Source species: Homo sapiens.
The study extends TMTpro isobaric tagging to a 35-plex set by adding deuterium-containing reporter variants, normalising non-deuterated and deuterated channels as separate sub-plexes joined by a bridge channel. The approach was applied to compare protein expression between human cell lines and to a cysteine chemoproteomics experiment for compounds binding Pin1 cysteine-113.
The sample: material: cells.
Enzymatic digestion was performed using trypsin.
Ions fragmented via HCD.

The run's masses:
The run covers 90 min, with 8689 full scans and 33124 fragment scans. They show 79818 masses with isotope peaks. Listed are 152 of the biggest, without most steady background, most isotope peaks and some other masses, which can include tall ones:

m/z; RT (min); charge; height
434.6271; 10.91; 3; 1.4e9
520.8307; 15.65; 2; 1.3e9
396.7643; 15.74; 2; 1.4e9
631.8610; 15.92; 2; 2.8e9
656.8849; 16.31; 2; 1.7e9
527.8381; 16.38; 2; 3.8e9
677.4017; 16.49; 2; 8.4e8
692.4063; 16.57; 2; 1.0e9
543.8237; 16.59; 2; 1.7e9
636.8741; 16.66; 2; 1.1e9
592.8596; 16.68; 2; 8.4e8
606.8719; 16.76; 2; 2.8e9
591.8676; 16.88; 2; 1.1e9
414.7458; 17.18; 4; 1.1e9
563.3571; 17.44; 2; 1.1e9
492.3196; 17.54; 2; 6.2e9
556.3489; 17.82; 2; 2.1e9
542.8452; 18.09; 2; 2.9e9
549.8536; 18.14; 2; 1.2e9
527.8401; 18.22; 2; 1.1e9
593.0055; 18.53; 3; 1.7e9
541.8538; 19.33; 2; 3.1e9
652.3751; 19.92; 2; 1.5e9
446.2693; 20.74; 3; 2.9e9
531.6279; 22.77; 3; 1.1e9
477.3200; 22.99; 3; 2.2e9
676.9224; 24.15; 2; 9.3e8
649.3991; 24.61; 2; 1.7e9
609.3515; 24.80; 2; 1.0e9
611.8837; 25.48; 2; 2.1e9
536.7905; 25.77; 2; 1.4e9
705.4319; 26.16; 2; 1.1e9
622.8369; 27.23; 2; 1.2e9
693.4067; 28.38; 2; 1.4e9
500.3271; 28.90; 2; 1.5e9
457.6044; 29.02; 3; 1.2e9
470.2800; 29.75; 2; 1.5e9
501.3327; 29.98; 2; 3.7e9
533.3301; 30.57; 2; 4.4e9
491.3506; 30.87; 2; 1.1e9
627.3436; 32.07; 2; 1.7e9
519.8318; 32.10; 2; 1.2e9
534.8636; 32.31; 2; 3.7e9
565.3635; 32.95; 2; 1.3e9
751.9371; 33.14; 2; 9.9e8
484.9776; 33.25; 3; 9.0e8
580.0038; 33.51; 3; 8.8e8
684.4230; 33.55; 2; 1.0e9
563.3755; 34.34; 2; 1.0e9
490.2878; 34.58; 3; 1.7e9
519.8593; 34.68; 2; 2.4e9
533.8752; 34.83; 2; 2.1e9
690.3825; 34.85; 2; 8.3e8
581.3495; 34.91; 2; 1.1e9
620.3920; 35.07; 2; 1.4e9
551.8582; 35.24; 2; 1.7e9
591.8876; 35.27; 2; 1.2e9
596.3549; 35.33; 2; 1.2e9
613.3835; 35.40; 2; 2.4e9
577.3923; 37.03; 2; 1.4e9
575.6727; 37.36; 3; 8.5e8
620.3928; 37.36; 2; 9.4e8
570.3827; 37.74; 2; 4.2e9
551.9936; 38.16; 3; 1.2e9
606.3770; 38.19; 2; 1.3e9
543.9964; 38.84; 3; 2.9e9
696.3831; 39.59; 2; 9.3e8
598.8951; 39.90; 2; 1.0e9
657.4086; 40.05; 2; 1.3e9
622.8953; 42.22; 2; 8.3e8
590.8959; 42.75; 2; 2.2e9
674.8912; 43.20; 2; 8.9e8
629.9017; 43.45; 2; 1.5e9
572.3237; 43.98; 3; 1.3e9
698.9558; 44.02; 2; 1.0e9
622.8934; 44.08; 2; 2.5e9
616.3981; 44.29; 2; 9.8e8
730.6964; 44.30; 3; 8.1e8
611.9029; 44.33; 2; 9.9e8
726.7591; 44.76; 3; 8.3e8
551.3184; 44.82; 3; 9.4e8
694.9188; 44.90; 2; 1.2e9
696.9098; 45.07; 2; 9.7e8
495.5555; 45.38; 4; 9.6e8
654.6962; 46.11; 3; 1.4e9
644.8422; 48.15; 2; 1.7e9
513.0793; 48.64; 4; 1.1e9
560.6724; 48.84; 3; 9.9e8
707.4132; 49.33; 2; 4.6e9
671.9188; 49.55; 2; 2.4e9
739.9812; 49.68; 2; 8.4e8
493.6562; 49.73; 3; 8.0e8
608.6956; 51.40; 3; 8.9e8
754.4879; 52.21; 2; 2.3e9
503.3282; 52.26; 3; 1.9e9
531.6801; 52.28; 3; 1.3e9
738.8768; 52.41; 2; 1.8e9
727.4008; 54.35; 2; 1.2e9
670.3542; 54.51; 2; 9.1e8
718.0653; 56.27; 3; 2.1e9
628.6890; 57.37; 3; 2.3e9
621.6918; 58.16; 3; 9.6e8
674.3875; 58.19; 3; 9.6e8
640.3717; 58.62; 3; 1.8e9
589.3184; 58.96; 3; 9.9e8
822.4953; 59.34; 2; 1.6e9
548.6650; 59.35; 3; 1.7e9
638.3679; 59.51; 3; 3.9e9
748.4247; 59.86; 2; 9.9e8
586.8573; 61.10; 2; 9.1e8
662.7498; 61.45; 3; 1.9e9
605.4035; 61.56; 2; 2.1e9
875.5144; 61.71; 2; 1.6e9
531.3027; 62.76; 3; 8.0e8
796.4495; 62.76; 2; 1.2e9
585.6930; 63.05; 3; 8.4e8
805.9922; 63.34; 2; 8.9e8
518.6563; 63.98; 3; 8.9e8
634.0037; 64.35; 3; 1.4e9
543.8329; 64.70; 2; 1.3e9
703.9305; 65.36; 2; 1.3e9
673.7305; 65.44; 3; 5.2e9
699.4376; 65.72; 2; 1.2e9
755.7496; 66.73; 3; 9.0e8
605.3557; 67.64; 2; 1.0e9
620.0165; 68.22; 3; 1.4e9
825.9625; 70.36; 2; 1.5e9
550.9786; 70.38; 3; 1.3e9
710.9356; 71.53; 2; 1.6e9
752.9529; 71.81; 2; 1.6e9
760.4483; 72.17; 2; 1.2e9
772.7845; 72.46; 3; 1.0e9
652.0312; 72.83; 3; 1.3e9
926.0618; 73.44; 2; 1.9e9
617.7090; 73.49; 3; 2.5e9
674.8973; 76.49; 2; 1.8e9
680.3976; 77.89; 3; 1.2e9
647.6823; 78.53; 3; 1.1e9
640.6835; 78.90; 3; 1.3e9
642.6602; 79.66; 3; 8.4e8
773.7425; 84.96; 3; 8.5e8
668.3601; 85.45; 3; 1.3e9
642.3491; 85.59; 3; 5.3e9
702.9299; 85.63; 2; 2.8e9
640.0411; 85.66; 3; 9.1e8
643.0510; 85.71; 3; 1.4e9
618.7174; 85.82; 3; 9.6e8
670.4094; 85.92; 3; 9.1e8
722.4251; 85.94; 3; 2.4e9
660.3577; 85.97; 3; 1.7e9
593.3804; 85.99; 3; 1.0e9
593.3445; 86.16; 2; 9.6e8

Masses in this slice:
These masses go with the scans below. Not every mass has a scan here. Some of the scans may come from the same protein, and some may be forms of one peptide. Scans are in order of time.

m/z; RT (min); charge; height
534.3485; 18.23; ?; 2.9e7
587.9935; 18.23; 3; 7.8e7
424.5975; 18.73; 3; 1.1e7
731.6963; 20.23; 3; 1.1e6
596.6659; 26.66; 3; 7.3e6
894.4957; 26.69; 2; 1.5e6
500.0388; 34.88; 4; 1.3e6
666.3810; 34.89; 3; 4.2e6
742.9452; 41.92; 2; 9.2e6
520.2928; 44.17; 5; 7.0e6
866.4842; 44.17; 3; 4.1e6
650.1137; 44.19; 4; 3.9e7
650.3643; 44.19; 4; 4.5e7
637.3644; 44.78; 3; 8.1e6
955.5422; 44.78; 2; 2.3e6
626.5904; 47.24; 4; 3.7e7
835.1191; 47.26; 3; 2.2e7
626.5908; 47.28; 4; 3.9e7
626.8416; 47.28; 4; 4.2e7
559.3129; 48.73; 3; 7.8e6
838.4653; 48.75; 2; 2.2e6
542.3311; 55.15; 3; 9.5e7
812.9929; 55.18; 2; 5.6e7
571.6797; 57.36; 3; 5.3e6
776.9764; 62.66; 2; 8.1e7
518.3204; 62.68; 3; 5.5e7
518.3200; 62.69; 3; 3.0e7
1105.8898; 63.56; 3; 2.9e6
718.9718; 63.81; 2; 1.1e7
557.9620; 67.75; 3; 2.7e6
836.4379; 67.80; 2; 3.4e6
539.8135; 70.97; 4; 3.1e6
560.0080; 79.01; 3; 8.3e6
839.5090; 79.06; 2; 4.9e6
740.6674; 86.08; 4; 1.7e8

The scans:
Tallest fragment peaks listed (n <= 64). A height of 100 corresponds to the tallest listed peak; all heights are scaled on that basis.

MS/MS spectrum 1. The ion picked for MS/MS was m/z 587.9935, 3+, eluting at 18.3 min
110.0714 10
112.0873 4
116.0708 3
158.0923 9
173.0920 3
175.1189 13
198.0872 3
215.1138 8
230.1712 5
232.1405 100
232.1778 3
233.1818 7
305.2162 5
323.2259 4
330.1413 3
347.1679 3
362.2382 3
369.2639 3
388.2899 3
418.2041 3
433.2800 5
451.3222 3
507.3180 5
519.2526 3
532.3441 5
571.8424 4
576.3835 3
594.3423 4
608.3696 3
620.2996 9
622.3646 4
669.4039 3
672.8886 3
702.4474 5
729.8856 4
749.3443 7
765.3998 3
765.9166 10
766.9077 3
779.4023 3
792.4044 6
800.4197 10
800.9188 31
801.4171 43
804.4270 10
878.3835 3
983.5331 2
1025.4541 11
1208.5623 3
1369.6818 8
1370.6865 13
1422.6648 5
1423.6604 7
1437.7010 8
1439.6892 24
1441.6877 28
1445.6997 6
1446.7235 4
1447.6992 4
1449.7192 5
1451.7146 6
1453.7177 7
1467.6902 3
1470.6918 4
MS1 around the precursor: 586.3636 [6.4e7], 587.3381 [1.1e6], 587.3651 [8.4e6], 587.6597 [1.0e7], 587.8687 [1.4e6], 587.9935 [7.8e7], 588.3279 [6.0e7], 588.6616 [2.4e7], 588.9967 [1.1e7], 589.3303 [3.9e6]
Top hit: (tmtpro)-K(tmtpro)FEETTADGR
Assignment confidence: 0.99
Next best: nothing close
From: Fatty acid-binding protein 5 (FABP5, Q01469)
Peak annotations: 112.0873 Imm-R-NH3, 158.0923 y1-NH3, 175.1189 y1, 215.1138 y2-NH3, 232.1405 y2, 305.2162 tag ion, 330.1413 y3-NH3, 347.1679 y3, 369.2639 b1(2+), 418.2041 y4, 507.3180 b3(2+), 519.2526 y5, 571.8424 b4(2+), 620.2996 y6, 622.3646 b5(2+), 672.8886 b6(2+), 749.3443 y7, 765.9166 b8(2+), 878.3835 y8, 1025.4541 y9

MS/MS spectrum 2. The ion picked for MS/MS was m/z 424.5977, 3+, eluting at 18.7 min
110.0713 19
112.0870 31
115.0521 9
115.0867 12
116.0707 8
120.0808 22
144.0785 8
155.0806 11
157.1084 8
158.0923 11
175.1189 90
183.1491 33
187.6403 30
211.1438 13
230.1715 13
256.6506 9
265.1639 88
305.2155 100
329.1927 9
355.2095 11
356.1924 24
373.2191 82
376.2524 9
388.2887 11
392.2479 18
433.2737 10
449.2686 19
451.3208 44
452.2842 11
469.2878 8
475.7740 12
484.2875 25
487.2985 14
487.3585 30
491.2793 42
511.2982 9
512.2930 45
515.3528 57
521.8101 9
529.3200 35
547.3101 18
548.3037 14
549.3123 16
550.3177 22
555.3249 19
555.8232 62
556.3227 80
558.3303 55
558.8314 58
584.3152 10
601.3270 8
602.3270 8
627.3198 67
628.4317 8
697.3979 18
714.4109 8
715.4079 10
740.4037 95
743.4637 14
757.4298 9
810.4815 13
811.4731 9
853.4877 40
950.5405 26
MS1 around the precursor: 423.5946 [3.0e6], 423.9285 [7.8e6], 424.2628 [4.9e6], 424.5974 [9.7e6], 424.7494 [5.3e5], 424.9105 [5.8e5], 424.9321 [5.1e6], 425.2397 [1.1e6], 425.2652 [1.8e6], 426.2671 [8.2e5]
Top hit: (tmtpro)-PILDRPTR
Assignment confidence: 0.98
Next best: nothing close
From: SUZ RNA-binding domain-containing (SZRD1, Q7Z422)
Peak annotations: 112.0870 Imm-R-NH3, 157.1084 y1-H2O, 158.0923 y1-NH3, 175.1189 y1, 256.6506 y4-NH3(2+), 265.1639 y4(2+), 305.2155 tag ion, 355.2095 y3-H2O, 356.1924 y3-NH3, 373.2191 y3, 487.3585 a2, 512.2930 y4-NH3, 515.3528 b2, 529.3200 y4, 627.3198 y5-NH3, 628.4317 b3, 740.4037 y6-NH3, 743.4637 b4, 757.4298 y6, 853.4877 y7-NH3

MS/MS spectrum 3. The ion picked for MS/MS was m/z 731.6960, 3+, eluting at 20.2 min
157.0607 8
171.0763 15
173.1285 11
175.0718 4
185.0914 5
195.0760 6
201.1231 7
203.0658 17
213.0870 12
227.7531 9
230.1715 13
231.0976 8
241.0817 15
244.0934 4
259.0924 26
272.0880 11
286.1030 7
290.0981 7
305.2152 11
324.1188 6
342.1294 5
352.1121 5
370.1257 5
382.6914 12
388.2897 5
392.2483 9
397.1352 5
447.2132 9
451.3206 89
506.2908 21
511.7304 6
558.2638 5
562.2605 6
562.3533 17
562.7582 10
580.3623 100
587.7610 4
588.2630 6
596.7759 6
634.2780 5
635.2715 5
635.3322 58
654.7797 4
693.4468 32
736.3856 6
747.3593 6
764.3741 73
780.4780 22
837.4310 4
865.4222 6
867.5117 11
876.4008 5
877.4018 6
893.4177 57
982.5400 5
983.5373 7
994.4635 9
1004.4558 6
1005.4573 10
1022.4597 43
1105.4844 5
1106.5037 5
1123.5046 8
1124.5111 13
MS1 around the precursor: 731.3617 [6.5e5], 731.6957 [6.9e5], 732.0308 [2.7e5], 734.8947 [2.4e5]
Top hit: (tmtpro)-SNEEEETSDSSLEK(tmtpro) picked at isotope +1
Assignment confidence: 0.99
Next best: nothing close
From: Supervillin (SVIL, O95425)
Peak annotations: 157.0607 int(SS-H2O), 173.1285 int(SL-CO), 175.0718 int(SS), 201.1231 int(SL), 203.0658 int(SD), 213.0870 int(ET-H2O), 231.0976 int(ET), 241.0817 int(EE-H2O), 244.0934 int(NE), 259.0924 int(EE), 272.0880 int(SDS-H2O), 290.0981 int(SDS), 305.2152 tag ion, 392.2483 b1, 451.3206 y1, 506.2908 b2, 562.3533 y2-H2O, 580.3623 y2, 635.3322 b3, 693.4468 y3, 764.3741 b4, 780.4780 y4, 865.4222 a5, 867.5117 y5, 893.4177 b5, 982.5400 y6, 983.5373 y6+i, 994.4635 a6, 1004.4558 b6-H2O, 1005.4573 b6-H2O+i, 1022.4597 b6, 1123.5046 b7, 1124.5111 b7+i

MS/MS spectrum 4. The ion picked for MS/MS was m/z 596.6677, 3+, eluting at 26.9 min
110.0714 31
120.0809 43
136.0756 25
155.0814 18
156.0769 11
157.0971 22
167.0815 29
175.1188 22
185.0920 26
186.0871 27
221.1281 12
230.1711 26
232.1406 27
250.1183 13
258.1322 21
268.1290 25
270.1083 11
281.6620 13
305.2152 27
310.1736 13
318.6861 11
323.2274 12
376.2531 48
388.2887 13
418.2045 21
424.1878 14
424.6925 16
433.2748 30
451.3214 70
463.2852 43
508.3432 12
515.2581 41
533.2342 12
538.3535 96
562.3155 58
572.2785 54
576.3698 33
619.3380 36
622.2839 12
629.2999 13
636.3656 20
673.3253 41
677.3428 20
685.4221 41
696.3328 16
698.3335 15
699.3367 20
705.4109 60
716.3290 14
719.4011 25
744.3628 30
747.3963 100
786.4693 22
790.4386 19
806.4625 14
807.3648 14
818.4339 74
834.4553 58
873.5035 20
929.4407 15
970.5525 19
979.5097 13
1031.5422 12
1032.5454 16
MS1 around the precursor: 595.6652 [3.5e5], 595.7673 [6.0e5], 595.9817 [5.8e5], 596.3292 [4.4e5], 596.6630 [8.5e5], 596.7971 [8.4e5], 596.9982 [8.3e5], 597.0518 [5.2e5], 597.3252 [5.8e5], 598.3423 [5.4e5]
Top hit: (tmtpro)-AGEGQAPSTFSK(tmtpro)
Assignment confidence: 0.99
Next best: nothing close
From: Lysine-specific demethylase 4B (KDM4B, O94953)
Peak annotations: 120.0809 Imm-F, 305.2152 tag ion, 376.2531 b1, 433.2748 b2, 451.3214 y1, 538.3535 y2, 562.3155 b3, 619.3380 b4, 685.4221 y3, 719.4011 a5, 747.3963 b5, 786.4693 y4, 790.4386 a6, 818.4339 b6, 873.5035 y5, 970.5525 y6

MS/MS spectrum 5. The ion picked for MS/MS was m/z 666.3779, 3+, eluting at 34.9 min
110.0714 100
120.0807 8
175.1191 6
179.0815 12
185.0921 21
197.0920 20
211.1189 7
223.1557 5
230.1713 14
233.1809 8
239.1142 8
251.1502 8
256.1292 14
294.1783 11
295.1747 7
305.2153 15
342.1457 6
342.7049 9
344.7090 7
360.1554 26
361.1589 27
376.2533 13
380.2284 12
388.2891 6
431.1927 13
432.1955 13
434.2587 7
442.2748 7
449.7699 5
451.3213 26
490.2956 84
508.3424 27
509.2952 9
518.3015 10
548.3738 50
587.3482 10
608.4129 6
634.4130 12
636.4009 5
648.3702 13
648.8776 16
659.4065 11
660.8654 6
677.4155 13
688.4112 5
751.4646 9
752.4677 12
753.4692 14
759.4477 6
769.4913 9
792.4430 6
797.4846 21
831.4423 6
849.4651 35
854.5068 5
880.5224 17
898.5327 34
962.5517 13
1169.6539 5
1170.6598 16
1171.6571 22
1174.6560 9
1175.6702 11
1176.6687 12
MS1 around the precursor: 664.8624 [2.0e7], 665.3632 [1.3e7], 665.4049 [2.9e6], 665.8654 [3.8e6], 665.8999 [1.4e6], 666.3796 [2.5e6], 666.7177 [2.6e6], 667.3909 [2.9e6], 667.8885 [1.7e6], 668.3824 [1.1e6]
Top hit: (tmtpro)-ANPPITHLGDEPK(tmtpro)
Assignment confidence: 0.90
Next best: nothing close
From: Supervillin (SVIL, O95425)
Peak annotations: 110.0714 Imm-H, 211.1189 int(TH-CO), 223.1557 int(HL-CO), 239.1142 int(TH), 251.1502 int(HL), 305.2153 tag ion, 376.2533 b1, 451.3213 y1, 490.2956 b2, 509.2952 b7-H2O(2+), 518.3015 b7(2+), 548.3738 y2, 587.3482 b3, 648.3702 y9-H2O(2+), 648.8776 y9-H2O(2+)+i, 659.4065 y3-H2O, 660.8654 b10(2+), 677.4155 y3, 769.4913 a5, 792.4430 y4, 797.4846 b5, 849.4651 y5, 880.5224 b6-H2O, 898.5327 b6, 962.5517 y6

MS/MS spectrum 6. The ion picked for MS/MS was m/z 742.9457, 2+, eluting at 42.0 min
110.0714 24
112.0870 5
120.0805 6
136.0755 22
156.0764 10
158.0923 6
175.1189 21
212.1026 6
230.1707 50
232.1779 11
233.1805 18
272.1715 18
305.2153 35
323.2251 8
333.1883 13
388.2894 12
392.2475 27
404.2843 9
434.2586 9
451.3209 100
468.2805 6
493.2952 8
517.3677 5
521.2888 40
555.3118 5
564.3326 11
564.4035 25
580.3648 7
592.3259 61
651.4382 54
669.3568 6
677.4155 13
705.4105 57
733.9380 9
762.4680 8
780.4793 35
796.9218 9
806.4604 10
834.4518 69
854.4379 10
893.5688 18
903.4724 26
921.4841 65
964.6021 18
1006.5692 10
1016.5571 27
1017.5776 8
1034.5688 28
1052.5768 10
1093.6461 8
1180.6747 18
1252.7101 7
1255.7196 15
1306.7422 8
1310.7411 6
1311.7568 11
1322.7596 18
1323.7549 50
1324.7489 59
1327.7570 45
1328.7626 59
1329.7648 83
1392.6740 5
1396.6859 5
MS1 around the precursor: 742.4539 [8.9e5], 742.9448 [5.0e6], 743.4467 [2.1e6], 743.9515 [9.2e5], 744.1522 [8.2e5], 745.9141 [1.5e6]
Top hit: (tmtpro)-SEALESIK(tmtpro)
Assignment confidence: 0.99
Next best: nothing close
From: Early endosome antigen 1 (EEA1, Q15075)
Peak annotations: 305.2153 tag ion, 392.2475 b1, 451.3209 y1, 493.2952 a2, 521.2888 b2, 564.3326 a3, 564.4035 y2, 592.3259 b3, 651.4382 y3, 677.4155 a4, 705.4105 b4, 733.9380 p-H2O(2+), 762.4680 y4-H2O, 780.4793 y4, 806.4604 a5, 834.4518 b5, 893.5688 y5, 903.4724 b6-H2O, 921.4841 b6, 964.6021 y6, 1006.5692 a7, 1016.5571 b7-H2O, 1034.5688 b7, 1093.6461 y7

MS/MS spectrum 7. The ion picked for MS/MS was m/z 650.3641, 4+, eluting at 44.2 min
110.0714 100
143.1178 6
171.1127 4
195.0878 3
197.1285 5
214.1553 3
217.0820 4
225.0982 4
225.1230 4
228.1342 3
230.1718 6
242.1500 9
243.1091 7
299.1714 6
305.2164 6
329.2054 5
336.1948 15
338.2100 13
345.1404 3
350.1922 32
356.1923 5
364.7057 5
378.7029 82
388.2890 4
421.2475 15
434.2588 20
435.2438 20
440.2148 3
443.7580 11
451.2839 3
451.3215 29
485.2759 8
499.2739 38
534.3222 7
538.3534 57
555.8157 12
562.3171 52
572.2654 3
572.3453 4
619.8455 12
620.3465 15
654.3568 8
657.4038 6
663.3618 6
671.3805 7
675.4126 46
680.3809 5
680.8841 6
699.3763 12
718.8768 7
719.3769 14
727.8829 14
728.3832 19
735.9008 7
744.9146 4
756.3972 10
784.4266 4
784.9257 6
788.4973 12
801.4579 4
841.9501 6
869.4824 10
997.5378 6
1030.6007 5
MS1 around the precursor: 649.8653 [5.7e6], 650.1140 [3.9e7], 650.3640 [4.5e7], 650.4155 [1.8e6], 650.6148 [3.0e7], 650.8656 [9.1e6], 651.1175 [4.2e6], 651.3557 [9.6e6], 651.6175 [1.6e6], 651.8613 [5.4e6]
Top hit: (tmtpro)-EQHGLQLQSEINQLHSK(tmtpro) picked at isotope +1
Assignment confidence: 0.99
Next best: nothing close
From: Early endosome antigen 1 (EEA1, Q15075)
Peak annotations: 110.0714 Imm-H, 143.1178 int(GL-CO), 171.1127 int(GL), 195.0878 int(HG), 214.1553 int(LQ-CO), 217.0820 int(SE), 225.0982 int(HS), 228.1342 int(IN), 242.1500 int(LQ), 243.1091 int(NQ), 299.1714 int(GLQ), 305.2164 tag ion, 329.2054 y3-H2O(2+), 338.2100 y3(2+), 345.1404 int(QSE), 350.1922 b3(2+), 356.1923 int(INQ), 378.7029 b4(2+), 434.2588 b1, 435.2438 b5(2+), 451.3215 y1, 499.2739 b6(2+), 534.3222 a2, 538.3534 y2, 555.8157 b7(2+), 562.3171 b2, 572.3453 y7(2+), 619.8455 b8(2+), 620.3465 b8(2+)+i, 654.3568 b9-H2O(2+), 657.4038 y3-H2O, 663.3618 b9(2+), 671.3805 a3, 675.4126 y3, 680.3809 y9(2+), 680.8841 y9(2+)+i, 699.3763 b3, 718.8768 b10-H2O(2+), 719.3769 b10-NH3(2+), 727.8829 b10(2+), 728.3832 b10(2+)+i, 735.9008 y10-NH3(2+), 756.3972 b4, 784.4266 b11(2+), 784.9257 b11(2+)+i, 788.4973 y4, 869.4824 b5, 997.5378 b6, 1030.6007 y6

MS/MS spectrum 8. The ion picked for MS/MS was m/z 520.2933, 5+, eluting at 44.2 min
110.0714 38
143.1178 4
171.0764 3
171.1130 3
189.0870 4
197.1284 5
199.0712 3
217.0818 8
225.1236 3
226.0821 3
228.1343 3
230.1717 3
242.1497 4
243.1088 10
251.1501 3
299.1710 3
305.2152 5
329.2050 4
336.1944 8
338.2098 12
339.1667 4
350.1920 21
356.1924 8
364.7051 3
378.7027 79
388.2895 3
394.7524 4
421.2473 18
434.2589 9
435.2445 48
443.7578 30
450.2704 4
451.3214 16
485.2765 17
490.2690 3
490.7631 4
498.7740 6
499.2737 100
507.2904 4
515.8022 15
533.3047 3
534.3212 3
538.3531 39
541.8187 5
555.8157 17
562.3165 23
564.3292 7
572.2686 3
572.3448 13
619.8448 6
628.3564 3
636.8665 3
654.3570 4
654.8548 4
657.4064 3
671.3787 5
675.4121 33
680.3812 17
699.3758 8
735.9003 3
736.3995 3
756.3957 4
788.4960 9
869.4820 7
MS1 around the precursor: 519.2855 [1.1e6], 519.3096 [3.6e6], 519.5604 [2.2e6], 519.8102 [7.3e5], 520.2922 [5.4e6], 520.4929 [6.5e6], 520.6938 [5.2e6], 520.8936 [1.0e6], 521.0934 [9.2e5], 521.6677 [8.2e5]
Top hit: (tmtpro)-EQHGLQLQSEINQLHSK(tmtpro)
Assignment confidence: 0.99
Next best: nothing close
From: Early endosome antigen 1 (EEA1, Q15075)
Peak annotations: 110.0714 Imm-H, 143.1178 int(GL-CO), 171.1130 int(GL), 189.0870 int(SE-CO), 199.0712 int(SE-H2O), 217.0818 int(SE), 228.1343 int(IN), 242.1497 int(LQ), 243.1088 int(NQ), 251.1501 int(LH), 299.1710 int(GLQ), 305.2152 tag ion, 329.2050 y3-H2O(2+), 338.2098 y3(2+), 350.1920 b3(2+), 356.1924 int(INQ), 378.7027 b4(2+), 394.7524 y4(2+), 434.2589 b1, 435.2445 b5(2+), 450.2704 y5-NH3(2+), 451.3214 y1, 490.2690 b6-H2O(2+), 490.7631 b6-NH3(2+), 499.2737 b6(2+), 507.2904 y6-NH3(2+), 515.8022 y6(2+), 534.3212 a2, 538.3531 y2, 555.8157 b7(2+), 562.3165 b2, 572.3448 y7(2+), 619.8448 b8(2+), 628.3564 y8-NH3(2+), 636.8665 y8(2+), 654.3570 b9-H2O(2+), 654.8548 b9-NH3(2+), 657.4064 y3-H2O, 671.3787 a3, 675.4121 y3, 680.3812 y9(2+), 699.3758 b3, 735.9003 y10-NH3(2+), 736.3995 y10-NH3(2+)+i, 756.3957 b4, 788.4960 y4, 869.4820 b5

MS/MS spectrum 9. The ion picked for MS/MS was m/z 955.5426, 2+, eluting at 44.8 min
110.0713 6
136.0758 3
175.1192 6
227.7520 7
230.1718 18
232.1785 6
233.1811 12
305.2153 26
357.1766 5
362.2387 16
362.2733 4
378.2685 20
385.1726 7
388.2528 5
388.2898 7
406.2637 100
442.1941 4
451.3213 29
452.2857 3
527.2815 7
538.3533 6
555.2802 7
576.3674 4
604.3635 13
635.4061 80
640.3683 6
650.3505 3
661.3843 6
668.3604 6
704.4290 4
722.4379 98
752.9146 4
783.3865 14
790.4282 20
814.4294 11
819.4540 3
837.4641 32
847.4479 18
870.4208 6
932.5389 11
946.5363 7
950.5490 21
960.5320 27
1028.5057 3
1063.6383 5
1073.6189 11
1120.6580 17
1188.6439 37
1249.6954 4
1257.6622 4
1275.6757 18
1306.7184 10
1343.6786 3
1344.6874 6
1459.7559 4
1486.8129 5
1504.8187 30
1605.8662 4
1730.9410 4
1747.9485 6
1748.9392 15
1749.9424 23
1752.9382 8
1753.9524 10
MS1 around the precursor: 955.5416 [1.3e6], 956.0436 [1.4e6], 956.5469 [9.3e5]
Top hit: (tmtpro)-TPTGEGLLDSPSK(tmtpro)
Assignment confidence: 0.99
Next best: nothing close
From: Supervillin (SVIL, O95425)
Peak annotations: 305.2153 tag ion, 357.1766 int(GEGL), 378.2685 a1, 385.1726 int(PTGE), 406.2637 b1, 442.1941 int(PTGEG), 451.3213 y1, 538.3533 y2, 555.2802 int(PTGEGL), 576.3674 a3, 604.3635 b3, 635.4061 y3, 661.3843 b4, 704.4290 y4-H2O, 722.4379 y4, 752.9146 y12(2+), 790.4282 b5, 819.4540 y5-H2O, 837.4641 y5, 847.4479 b6, 932.5389 y6-H2O, 946.5363 p-H2O(2+), 950.5490 y6, 960.5320 b7, 1063.6383 y7, 1073.6189 b8, 1120.6580 y8, 1188.6439 b9, 1249.6954 y9, 1257.6622 b10-H2O, 1275.6757 b10, 1306.7184 y10, 1459.7559 b12, 1486.8129 y12-H2O, 1504.8187 y12

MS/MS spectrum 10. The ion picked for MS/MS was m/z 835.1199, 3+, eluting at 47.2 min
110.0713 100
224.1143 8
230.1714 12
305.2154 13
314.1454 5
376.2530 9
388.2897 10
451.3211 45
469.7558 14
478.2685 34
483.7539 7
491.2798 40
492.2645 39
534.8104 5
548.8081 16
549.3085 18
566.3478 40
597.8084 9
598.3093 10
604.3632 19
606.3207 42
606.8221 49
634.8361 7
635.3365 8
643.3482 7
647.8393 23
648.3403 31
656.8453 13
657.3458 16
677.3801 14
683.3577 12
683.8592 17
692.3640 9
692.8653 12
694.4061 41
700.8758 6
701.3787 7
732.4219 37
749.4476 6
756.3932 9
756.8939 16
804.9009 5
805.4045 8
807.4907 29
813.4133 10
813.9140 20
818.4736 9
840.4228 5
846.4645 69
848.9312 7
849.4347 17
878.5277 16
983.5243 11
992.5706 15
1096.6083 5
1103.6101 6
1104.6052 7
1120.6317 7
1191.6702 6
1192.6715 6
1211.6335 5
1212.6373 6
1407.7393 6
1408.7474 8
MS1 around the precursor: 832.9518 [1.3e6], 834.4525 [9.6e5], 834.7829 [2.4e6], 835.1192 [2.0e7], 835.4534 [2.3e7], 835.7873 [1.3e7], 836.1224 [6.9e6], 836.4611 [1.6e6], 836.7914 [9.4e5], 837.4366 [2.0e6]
Top hit: (tmtpro)-ADLQNHLDTAQNALQDK(tmtpro)
Assignment confidence: 0.99
Next best: nothing close
From: Early endosome antigen 1 (EEA1, Q15075)
Peak annotations: 110.0713 Imm-H, 305.2154 tag ion, 314.1454 int(AQN), 376.2530 b1, 451.3211 y1, 483.7539 b6-NH3(2+), 491.2798 b2, 492.2645 b6(2+), 548.8081 b7(2+), 549.3085 b7(2+)+i, 566.3478 y2, 597.8084 b8-NH3(2+), 598.3093 b8-NH3(2+)+i, 604.3632 b3, 606.3207 b8(2+), 606.8221 b8(2+)+i, 647.8393 b9-H2O(2+), 648.3403 b9-H2O(2+)+i, 656.8453 b9(2+), 657.3458 b9(2+)+i, 677.3801 y3-NH3, 683.3577 b10-H2O(2+), 683.8592 b10-H2O(2+)+i, 692.3640 b10(2+), 692.8653 b10(2+)+i, 694.4061 y3, 732.4219 b4, 756.3932 b11(2+), 756.8939 b11(2+)+i, 804.9009 b12-NH3(2+), 805.4045 b12-NH3(2+)+i, 807.4907 y4, 813.4133 b12(2+), 813.9140 b12(2+)+i, 818.4736 a5, 840.4228 b13-NH3(2+), 846.4645 b5, 848.9312 b13(2+), 878.5277 y5, 983.5243 b6, 992.5706 y6, 1096.6083 b7, 1103.6101 y7-NH3, 1104.6052 y7-NH3+i, 1120.6317 y7, 1191.6702 y8, 1192.6715 y8+i, 1211.6335 b8, 1212.6373 b8+i, 1407.7393 y10, 1408.7474 y10+i

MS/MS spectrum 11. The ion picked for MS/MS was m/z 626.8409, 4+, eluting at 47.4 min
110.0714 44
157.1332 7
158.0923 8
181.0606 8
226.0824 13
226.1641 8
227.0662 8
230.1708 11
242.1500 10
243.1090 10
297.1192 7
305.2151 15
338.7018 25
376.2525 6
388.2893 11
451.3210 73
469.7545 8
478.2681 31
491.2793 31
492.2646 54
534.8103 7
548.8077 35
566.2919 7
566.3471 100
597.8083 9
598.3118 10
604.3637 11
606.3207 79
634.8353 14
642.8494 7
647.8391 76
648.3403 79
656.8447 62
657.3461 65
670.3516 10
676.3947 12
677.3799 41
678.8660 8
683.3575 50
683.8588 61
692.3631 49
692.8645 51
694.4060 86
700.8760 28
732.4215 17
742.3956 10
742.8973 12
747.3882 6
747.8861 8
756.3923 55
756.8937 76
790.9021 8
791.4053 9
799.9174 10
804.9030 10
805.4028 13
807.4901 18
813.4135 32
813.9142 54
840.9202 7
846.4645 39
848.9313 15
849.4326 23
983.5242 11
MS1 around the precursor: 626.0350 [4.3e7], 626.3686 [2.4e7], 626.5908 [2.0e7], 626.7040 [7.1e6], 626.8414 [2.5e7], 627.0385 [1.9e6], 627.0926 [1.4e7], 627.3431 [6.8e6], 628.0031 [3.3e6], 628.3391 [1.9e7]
Top hit: (tmtpro)-ADLQNHLDTAQNALQDK(tmtpro) picked at isotope +1
Assignment confidence: 0.98
Next best: nothing close
From: Early endosome antigen 1 (EEA1, Q15075)
Peak annotations: 110.0714 Imm-H, 226.1641 y1(2+), 242.1500 int(LQ), 243.1090 int(QN), 305.2151 tag ion, 338.7018 y3-H2O(2+), 376.2525 b1, 451.3210 y1, 491.2793 b2, 492.2646 b6(2+), 548.8077 b7(2+), 566.3471 y2, 597.8083 b8-NH3(2+), 598.3118 b8-NH3(2+)+i, 604.3637 b3, 606.3207 b8(2+), 647.8391 b9-H2O(2+), 648.3403 b9-H2O(2+)+i, 656.8447 b9(2+), 657.3461 b9(2+)+i, 676.3947 y3-H2O, 677.3799 y3-NH3, 683.3575 b10-H2O(2+), 683.8588 b10-H2O(2+)+i, 692.3631 b10(2+), 692.8645 b10(2+)+i, 694.4060 y3, 732.4215 b4, 747.3882 b11-H2O(2+), 747.8861 b11-NH3(2+), 756.3923 b11(2+), 756.8937 b11(2+)+i, 804.9030 b12-NH3(2+), 805.4028 b12-NH3(2+)+i, 807.4901 y4, 813.4135 b12(2+), 813.9142 b12(2+)+i, 846.4645 b5, 848.9313 b13(2+), 849.4326 b13(2+)+i, 983.5242 b6

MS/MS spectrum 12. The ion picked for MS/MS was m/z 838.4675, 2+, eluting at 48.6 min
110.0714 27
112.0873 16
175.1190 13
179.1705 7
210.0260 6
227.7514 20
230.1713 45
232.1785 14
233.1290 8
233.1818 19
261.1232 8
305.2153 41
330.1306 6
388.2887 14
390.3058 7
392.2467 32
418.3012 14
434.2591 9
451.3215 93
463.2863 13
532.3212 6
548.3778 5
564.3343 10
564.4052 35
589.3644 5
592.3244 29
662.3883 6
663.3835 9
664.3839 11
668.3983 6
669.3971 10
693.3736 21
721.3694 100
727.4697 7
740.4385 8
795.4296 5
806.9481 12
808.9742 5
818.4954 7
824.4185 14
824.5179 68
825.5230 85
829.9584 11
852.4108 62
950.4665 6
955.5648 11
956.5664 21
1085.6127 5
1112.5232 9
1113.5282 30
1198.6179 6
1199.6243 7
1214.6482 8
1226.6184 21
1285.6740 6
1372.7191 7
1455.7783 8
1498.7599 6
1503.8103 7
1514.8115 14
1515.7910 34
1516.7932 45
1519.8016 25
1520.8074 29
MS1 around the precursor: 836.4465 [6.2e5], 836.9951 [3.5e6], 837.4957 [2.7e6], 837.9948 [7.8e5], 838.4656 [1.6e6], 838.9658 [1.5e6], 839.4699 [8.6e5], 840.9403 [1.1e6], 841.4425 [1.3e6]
Top hit: (tmtpro)-SAEEMPYLK(tmtpro)
Assignment confidence: 0.99
Next best: nothing close
From: 6-phosphofructo-2-kinase/fructose-2,6-bisphosphatase 3 (PFKFB3, Q16875)
Peak annotations: 305.2153 tag ion, 330.1306 int(AEE), 392.2467 b1, 451.3215 y1, 463.2863 b2, 564.3343 a3, 564.4052 y2, 592.3244 b3, 693.3736 a4, 721.3694 b4, 727.4697 y3, 824.4185 a5, 824.5179 y4, 829.9584 p-NH3(2+), 852.4108 b5, 955.5648 y5, 1112.5232 b7

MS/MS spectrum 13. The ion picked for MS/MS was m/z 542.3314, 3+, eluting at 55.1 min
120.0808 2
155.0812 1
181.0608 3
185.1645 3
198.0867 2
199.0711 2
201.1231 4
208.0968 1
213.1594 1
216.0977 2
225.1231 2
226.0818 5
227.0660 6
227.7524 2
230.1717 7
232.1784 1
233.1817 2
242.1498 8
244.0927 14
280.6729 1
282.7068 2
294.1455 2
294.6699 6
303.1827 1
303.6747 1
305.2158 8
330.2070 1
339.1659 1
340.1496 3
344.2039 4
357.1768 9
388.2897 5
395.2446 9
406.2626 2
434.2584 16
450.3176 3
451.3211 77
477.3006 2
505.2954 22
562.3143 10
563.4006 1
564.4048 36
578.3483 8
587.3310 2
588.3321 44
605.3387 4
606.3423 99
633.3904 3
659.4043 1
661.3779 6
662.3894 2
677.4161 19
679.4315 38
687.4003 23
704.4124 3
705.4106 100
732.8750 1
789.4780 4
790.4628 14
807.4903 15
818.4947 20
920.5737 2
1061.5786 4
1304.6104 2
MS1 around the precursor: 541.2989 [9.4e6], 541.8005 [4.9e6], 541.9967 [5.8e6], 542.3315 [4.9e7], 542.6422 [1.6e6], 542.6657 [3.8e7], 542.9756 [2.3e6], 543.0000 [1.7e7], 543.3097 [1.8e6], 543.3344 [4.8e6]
Top hit: (tmtpro)-EATVIQDLK(tmtpro)
Assignment confidence: 0.99
Next best: nothing close
From: Early endosome antigen 1 (EEA1, Q15075)
Peak annotations: 185.1645 int(VI-CO), 201.1231 int(TV), 213.1594 int(VI), 216.0977 int(QD-CO), 242.1498 int(IQ), 244.0927 int(QD), 282.7068 y2(2+), 305.2158 tag ion, 357.1768 int(IQD), 395.2446 y4-H2O(2+), 406.2626 a1, 434.2584 b1, 451.3211 y1, 477.3006 a2, 505.2954 b2, 564.4048 y2, 578.3483 a3, 588.3321 b3-H2O, 606.3423 b3, 677.4161 a4, 679.4315 y3, 687.4003 b4-H2O, 705.4106 b4, 789.4780 y4-H2O, 790.4628 y4-NH3, 807.4903 y4, 818.4947 b5, 920.5737 y5, 1061.5786 b7

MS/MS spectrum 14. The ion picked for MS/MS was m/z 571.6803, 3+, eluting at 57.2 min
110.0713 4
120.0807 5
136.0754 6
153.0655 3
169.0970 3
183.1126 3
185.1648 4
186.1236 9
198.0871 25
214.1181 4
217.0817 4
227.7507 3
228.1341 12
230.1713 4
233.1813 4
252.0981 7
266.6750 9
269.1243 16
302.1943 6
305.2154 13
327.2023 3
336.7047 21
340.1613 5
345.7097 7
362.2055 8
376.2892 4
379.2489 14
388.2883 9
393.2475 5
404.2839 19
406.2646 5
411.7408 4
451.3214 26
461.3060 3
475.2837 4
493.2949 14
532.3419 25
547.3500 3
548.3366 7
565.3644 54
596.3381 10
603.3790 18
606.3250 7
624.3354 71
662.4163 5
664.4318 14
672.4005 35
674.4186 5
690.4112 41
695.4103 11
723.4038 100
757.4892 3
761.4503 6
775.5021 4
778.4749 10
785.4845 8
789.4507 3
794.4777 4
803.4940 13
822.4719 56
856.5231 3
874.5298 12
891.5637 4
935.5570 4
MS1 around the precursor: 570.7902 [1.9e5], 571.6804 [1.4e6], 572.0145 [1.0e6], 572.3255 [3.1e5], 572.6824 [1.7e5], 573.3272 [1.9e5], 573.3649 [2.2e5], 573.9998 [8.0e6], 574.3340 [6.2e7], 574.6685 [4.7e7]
Top hit: (tmtpro)-TSMVVLNVNK(tmtpro)
Assignment confidence: 0.99
Next best: nothing close
From: Supervillin (SVIL, O95425)
Peak annotations: 186.1236 int(NV-CO), 214.1181 int(NV), 228.1341 int(LN), 305.2154 tag ion, 327.2023 int(VLN), 406.2646 b1, 451.3214 y1, 475.2837 b2-H2O, 493.2949 b2, 547.3500 y2-H2O, 548.3366 y2-NH3, 565.3644 y2, 596.3381 a3, 606.3250 b3-H2O, 624.3354 b3, 664.4318 y3, 695.4103 a4, 723.4038 b4, 761.4503 y4-NH3, 778.4749 y4, 794.4777 a5, 822.4719 b5, 874.5298 y5-NH3, 891.5637 y5, 935.5570 b6

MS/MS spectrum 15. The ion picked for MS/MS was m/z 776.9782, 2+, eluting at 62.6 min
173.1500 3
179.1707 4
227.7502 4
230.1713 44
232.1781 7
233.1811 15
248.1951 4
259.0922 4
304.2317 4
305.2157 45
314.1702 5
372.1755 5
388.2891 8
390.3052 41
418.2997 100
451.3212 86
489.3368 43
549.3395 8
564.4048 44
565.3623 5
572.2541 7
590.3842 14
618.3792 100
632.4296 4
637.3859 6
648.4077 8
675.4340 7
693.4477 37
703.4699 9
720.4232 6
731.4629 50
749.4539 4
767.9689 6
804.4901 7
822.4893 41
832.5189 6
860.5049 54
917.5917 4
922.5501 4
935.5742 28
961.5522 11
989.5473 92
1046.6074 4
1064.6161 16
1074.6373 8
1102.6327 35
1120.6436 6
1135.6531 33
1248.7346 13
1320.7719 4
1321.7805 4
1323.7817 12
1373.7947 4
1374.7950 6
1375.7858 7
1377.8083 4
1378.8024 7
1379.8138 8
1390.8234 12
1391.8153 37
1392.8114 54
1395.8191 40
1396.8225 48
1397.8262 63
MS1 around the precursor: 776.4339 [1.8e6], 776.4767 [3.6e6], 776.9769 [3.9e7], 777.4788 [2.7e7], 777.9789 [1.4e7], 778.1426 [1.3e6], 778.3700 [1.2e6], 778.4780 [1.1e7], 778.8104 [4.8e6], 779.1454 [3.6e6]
Top hit: (tmtpro)-LAEIEEIK(tmtpro)
Assignment confidence: 0.99
Next best: nothing close
From: Early endosome antigen 1 (EEA1, Q15075)
Peak annotations: 259.0922 int(EE), 305.2157 tag ion, 314.1702 int(AEI), 372.1755 int(EIE), 390.3052 a1, 418.2997 b1, 451.3212 y1, 489.3368 b2, 564.4048 y2, 590.3842 a3, 618.3792 b3, 675.4340 y3-H2O, 693.4477 y3, 703.4699 a4, 731.4629 b4, 767.9689 p-H2O(2+), 822.4893 y4, 860.5049 b5, 935.5742 y5, 961.5522 a6, 989.5473 b6, 1046.6074 y6-H2O, 1064.6161 y6, 1074.6373 a7, 1102.6327 b7, 1135.6531 y7

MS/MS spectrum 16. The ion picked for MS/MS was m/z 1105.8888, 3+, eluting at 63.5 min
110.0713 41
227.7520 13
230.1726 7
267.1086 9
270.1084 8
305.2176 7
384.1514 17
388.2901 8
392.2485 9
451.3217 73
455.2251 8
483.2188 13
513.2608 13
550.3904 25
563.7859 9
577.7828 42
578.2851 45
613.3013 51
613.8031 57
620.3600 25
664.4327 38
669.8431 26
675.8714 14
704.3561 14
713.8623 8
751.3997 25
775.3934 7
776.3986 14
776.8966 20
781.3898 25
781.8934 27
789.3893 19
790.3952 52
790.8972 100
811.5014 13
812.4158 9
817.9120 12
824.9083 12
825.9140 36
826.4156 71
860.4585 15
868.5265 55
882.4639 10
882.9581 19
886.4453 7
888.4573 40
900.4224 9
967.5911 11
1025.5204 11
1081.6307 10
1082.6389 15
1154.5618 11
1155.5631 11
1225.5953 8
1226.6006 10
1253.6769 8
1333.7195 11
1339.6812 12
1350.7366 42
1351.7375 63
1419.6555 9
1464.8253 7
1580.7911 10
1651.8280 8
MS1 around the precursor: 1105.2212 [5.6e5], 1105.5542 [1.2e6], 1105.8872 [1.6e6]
Top hit: (tmtpro)-EDELYEAAIIETN(deam)C(cam)IYRLMDDK(tmtpro) picked at isotope +2
Assignment confidence: 0.50
Next best: (tmtpro)-EDELYEAAIIETNC(cam)IYRLMDDK(tmtpro) picked at isotope +3 - 0.10
From: Supervillin (SVIL, O95425), if the peptide is right
Peak annotations (first sequence): 305.2176 tag ion, 451.3217 y1, 812.4158 y4, 1154.5618 b7, 1155.5631 b7+i, 1225.5953 b8, 1226.6006 b8+i, 1580.7911 b11

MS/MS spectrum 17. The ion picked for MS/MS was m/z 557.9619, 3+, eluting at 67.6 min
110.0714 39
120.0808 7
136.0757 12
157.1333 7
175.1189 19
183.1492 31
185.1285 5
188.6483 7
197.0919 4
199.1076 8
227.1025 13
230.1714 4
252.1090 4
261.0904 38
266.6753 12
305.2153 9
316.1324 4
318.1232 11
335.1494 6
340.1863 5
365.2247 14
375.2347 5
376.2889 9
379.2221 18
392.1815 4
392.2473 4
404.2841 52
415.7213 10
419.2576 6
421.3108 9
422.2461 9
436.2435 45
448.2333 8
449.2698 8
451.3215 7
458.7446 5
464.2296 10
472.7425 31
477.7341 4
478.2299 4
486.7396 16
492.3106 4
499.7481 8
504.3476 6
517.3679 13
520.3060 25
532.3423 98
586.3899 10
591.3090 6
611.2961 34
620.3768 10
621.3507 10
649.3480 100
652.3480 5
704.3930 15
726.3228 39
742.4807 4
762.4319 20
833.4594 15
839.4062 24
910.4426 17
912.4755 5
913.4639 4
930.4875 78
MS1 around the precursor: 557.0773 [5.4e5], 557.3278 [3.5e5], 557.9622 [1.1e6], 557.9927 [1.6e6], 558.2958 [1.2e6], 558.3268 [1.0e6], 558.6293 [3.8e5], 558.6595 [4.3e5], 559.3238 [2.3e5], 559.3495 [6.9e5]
Top hit: (tmtpro)-SGAELALDYLC(cam)R
Assignment confidence: 0.99
Next best: nothing close
From: Protein cholesin (CHLSN, Q9BRJ6)
Peak annotations: 136.0757 Imm-Y, 175.1189 y1, 305.2153 tag ion, 318.1232 y2-NH3, 335.1494 y2, 392.1815 int(LDY), 392.2473 b1, 448.2333 y3, 449.2698 b2, 492.3106 a3, 520.3060 b3, 611.2961 y4, 621.3507 a4, 649.3480 b4, 726.3228 y5, 762.4319 b5, 839.4062 y6, 910.4426 y7

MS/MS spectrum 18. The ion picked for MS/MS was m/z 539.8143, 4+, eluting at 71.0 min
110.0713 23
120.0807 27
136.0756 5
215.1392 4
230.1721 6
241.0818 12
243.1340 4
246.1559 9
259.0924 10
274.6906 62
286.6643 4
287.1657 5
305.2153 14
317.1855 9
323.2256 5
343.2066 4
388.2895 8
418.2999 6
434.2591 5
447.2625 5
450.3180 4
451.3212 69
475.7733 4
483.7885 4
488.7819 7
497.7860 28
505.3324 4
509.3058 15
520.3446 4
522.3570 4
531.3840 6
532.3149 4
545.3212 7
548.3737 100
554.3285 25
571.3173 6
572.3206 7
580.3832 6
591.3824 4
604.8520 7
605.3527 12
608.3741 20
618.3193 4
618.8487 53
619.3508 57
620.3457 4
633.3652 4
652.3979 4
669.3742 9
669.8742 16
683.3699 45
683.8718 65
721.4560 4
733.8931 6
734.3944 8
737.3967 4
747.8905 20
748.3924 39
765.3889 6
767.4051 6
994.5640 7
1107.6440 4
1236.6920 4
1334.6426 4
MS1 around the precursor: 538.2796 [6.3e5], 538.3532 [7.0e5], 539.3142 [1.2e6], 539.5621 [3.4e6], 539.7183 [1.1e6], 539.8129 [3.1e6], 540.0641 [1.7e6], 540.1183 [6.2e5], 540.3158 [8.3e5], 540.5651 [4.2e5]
Top hit: (tmtpro)-RGDIFTLEEELPK(tmtpro) picked at isotope +1
Assignment confidence: 0.99
Next best: nothing close
From: Lysine-specific demethylase 4B (KDM4B, O94953)
Peak annotations: 120.0807 Imm-F, 215.1392 int(TL), 241.0818 int(EE-H2O), 243.1340 int(LE), 259.0924 int(EE), 274.6906 y2(2+), 305.2153 tag ion, 317.1855 b3(2+), 447.2625 b5(2+), 451.3212 y1, 488.7819 b6-H2O(2+), 497.7860 b6(2+), 545.3212 b7-H2O(2+), 548.3737 y2, 554.3285 b7(2+), 618.8487 b8(2+), 619.3508 b8(2+)+i, 633.3652 b3, 683.3699 b9(2+), 683.8718 b9(2+)+i, 747.8905 b10(2+), 748.3924 b10(2+)+i, 994.5640 b6, 1107.6440 b7, 1236.6920 b8

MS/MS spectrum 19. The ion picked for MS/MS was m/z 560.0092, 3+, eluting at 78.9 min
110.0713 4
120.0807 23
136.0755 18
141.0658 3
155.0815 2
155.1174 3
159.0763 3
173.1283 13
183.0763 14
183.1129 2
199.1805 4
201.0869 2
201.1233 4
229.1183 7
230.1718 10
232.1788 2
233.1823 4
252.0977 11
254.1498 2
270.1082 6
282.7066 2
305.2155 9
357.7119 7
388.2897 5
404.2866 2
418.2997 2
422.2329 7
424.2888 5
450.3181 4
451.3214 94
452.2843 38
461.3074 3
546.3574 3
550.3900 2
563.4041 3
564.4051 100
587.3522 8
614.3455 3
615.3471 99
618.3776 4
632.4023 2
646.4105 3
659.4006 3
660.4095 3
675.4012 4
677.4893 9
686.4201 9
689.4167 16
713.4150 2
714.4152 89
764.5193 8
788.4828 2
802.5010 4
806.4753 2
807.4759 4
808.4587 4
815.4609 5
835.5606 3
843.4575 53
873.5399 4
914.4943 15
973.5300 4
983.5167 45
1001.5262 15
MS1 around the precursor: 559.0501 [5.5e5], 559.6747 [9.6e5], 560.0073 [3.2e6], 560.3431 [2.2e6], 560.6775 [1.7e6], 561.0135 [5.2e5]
Top hit: (tmtpro)-FYVEASILK(tmtpro)
Assignment confidence: 0.99
Next best: nothing close
From: VPS35 endosomal protein-sorting factor-like (VPS35L, Q7Z3J2)
Peak annotations: 120.0807 Imm-F, 136.0755 Imm-Y, 141.0658 int(AS-H2O), 159.0763 int(AS), 173.1283 int(SI-CO), 183.0763 int(EA-H2O), 183.1129 int(SI-H2O), 201.0869 int(EA), 201.1233 int(SI), 229.1183 int(VE), 282.7066 y2(2+), 305.2155 tag ion, 424.2888 a1, 451.3214 y1, 452.2843 b1, 564.4051 y2, 587.3522 a2, 615.3471 b2, 677.4893 y3, 686.4201 a3, 714.4152 b3, 764.5193 y4, 815.4609 a4, 835.5606 y5, 843.4575 b4, 914.4943 b5, 973.5300 a6, 983.5167 b6-H2O, 1001.5262 b6

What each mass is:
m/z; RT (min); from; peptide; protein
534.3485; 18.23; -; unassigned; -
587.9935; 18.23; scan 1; (tmtpro)-K(tmtpro)FEETTADGR; FABP5
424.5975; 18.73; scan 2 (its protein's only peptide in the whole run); (tmtpro)-PILDRPTR; SZRD1 (rests on one peptide)
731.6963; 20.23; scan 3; (tmtpro)-SNEEEETSDSSLEK(tmtpro) picked at isotope +1; SVIL
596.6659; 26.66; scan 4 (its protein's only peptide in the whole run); (tmtpro)-AGEGQAPSTFSK(tmtpro); KDM4B (rests on one peptide)
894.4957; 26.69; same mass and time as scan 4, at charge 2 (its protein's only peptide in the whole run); (tmtpro)-AGEGQAPSTFSK(tmtpro); KDM4B (rests on one peptide)
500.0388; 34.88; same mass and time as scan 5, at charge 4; (tmtpro)-ANPPITHLGDEPK(tmtpro); SVIL
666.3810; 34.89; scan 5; (tmtpro)-ANPPITHLGDEPK(tmtpro); SVIL
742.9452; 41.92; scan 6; (tmtpro)-SEALESIK(tmtpro); EEA1
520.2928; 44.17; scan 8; (tmtpro)-EQHGLQLQSEINQLHSK(tmtpro); EEA1
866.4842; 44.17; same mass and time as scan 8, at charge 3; (tmtpro)-EQHGLQLQSEINQLHSK(tmtpro); EEA1
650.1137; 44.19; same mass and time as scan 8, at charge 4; (tmtpro)-EQHGLQLQSEINQLHSK(tmtpro); EEA1
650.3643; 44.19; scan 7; (tmtpro)-EQHGLQLQSEINQLHSK(tmtpro) picked at isotope +1; EEA1
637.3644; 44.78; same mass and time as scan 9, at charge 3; (tmtpro)-TPTGEGLLDSPSK(tmtpro); SVIL
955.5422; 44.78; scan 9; (tmtpro)-TPTGEGLLDSPSK(tmtpro); SVIL
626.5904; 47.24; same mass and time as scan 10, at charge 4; (tmtpro)-ADLQNHLDTAQNALQDK(tmtpro); EEA1
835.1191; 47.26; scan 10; (tmtpro)-ADLQNHLDTAQNALQDK(tmtpro); EEA1
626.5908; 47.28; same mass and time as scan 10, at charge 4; (tmtpro)-ADLQNHLDTAQNALQDK(tmtpro); EEA1
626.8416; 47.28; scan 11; (tmtpro)-ADLQNHLDTAQNALQDK(tmtpro) picked at isotope +1; EEA1
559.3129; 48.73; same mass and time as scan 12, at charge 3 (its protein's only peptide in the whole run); (tmtpro)-SAEEMPYLK(tmtpro); PFKFB3 (rests on one peptide)
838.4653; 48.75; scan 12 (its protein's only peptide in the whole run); (tmtpro)-SAEEMPYLK(tmtpro); PFKFB3 (rests on one peptide)
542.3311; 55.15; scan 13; (tmtpro)-EATVIQDLK(tmtpro); EEA1
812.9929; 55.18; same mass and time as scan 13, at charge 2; (tmtpro)-EATVIQDLK(tmtpro); EEA1
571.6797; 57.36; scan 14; (tmtpro)-TSMVVLNVNK(tmtpro); SVIL
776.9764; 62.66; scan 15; (tmtpro)-LAEIEEIK(tmtpro); EEA1
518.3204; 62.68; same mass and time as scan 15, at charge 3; (tmtpro)-LAEIEEIK(tmtpro); EEA1
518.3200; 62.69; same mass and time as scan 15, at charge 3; (tmtpro)-LAEIEEIK(tmtpro); EEA1
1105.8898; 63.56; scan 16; (tmtpro)-EDELYEAAIIETN(deam)C(cam)IYRLMDDK(tmtpro) picked at isotope +2 (only a guess); SVIL, if the peptide is right
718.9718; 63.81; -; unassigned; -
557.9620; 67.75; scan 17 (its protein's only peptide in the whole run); (tmtpro)-SGAELALDYLC(cam)R; CHLSN (rests on one peptide)
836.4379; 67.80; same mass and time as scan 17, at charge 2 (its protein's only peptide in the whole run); (tmtpro)-SGAELALDYLC(cam)R; CHLSN (rests on one peptide)
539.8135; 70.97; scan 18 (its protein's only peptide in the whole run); (tmtpro)-RGDIFTLEEELPK(tmtpro) picked at isotope +1; KDM4B (rests on one peptide)
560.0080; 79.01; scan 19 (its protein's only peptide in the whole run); (tmtpro)-FYVEASILK(tmtpro); VPS35L (rests on one peptide)
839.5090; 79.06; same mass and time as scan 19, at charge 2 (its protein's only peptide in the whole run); (tmtpro)-FYVEASILK(tmtpro); VPS35L (rests on one peptide)
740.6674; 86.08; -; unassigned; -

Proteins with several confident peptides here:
- Scans 3, 5, 9 and 14: 4 peptides of Supervillin (SVIL, O95425). These scans cover residues 56-69, 1004-1016, 1111-1123 and 1910-1919 of its 2214 residues. Scan 16 may belong here too.
- Scans 4 and 18: 2 peptides of Lysine-specific demethylase 4B (KDM4B, O94953). These scans cover residues 591-602 and 1020-1032 of its 1096 residues.
- Scans 6, 7, 8, 10, 11, 13 and 15: 5 peptides of Early endosome antigen 1 (EEA1, Q15075). These scans cover residues 203-211, 406-422, 663-679, 792-799 and 1126-1133 of its 1411 residues.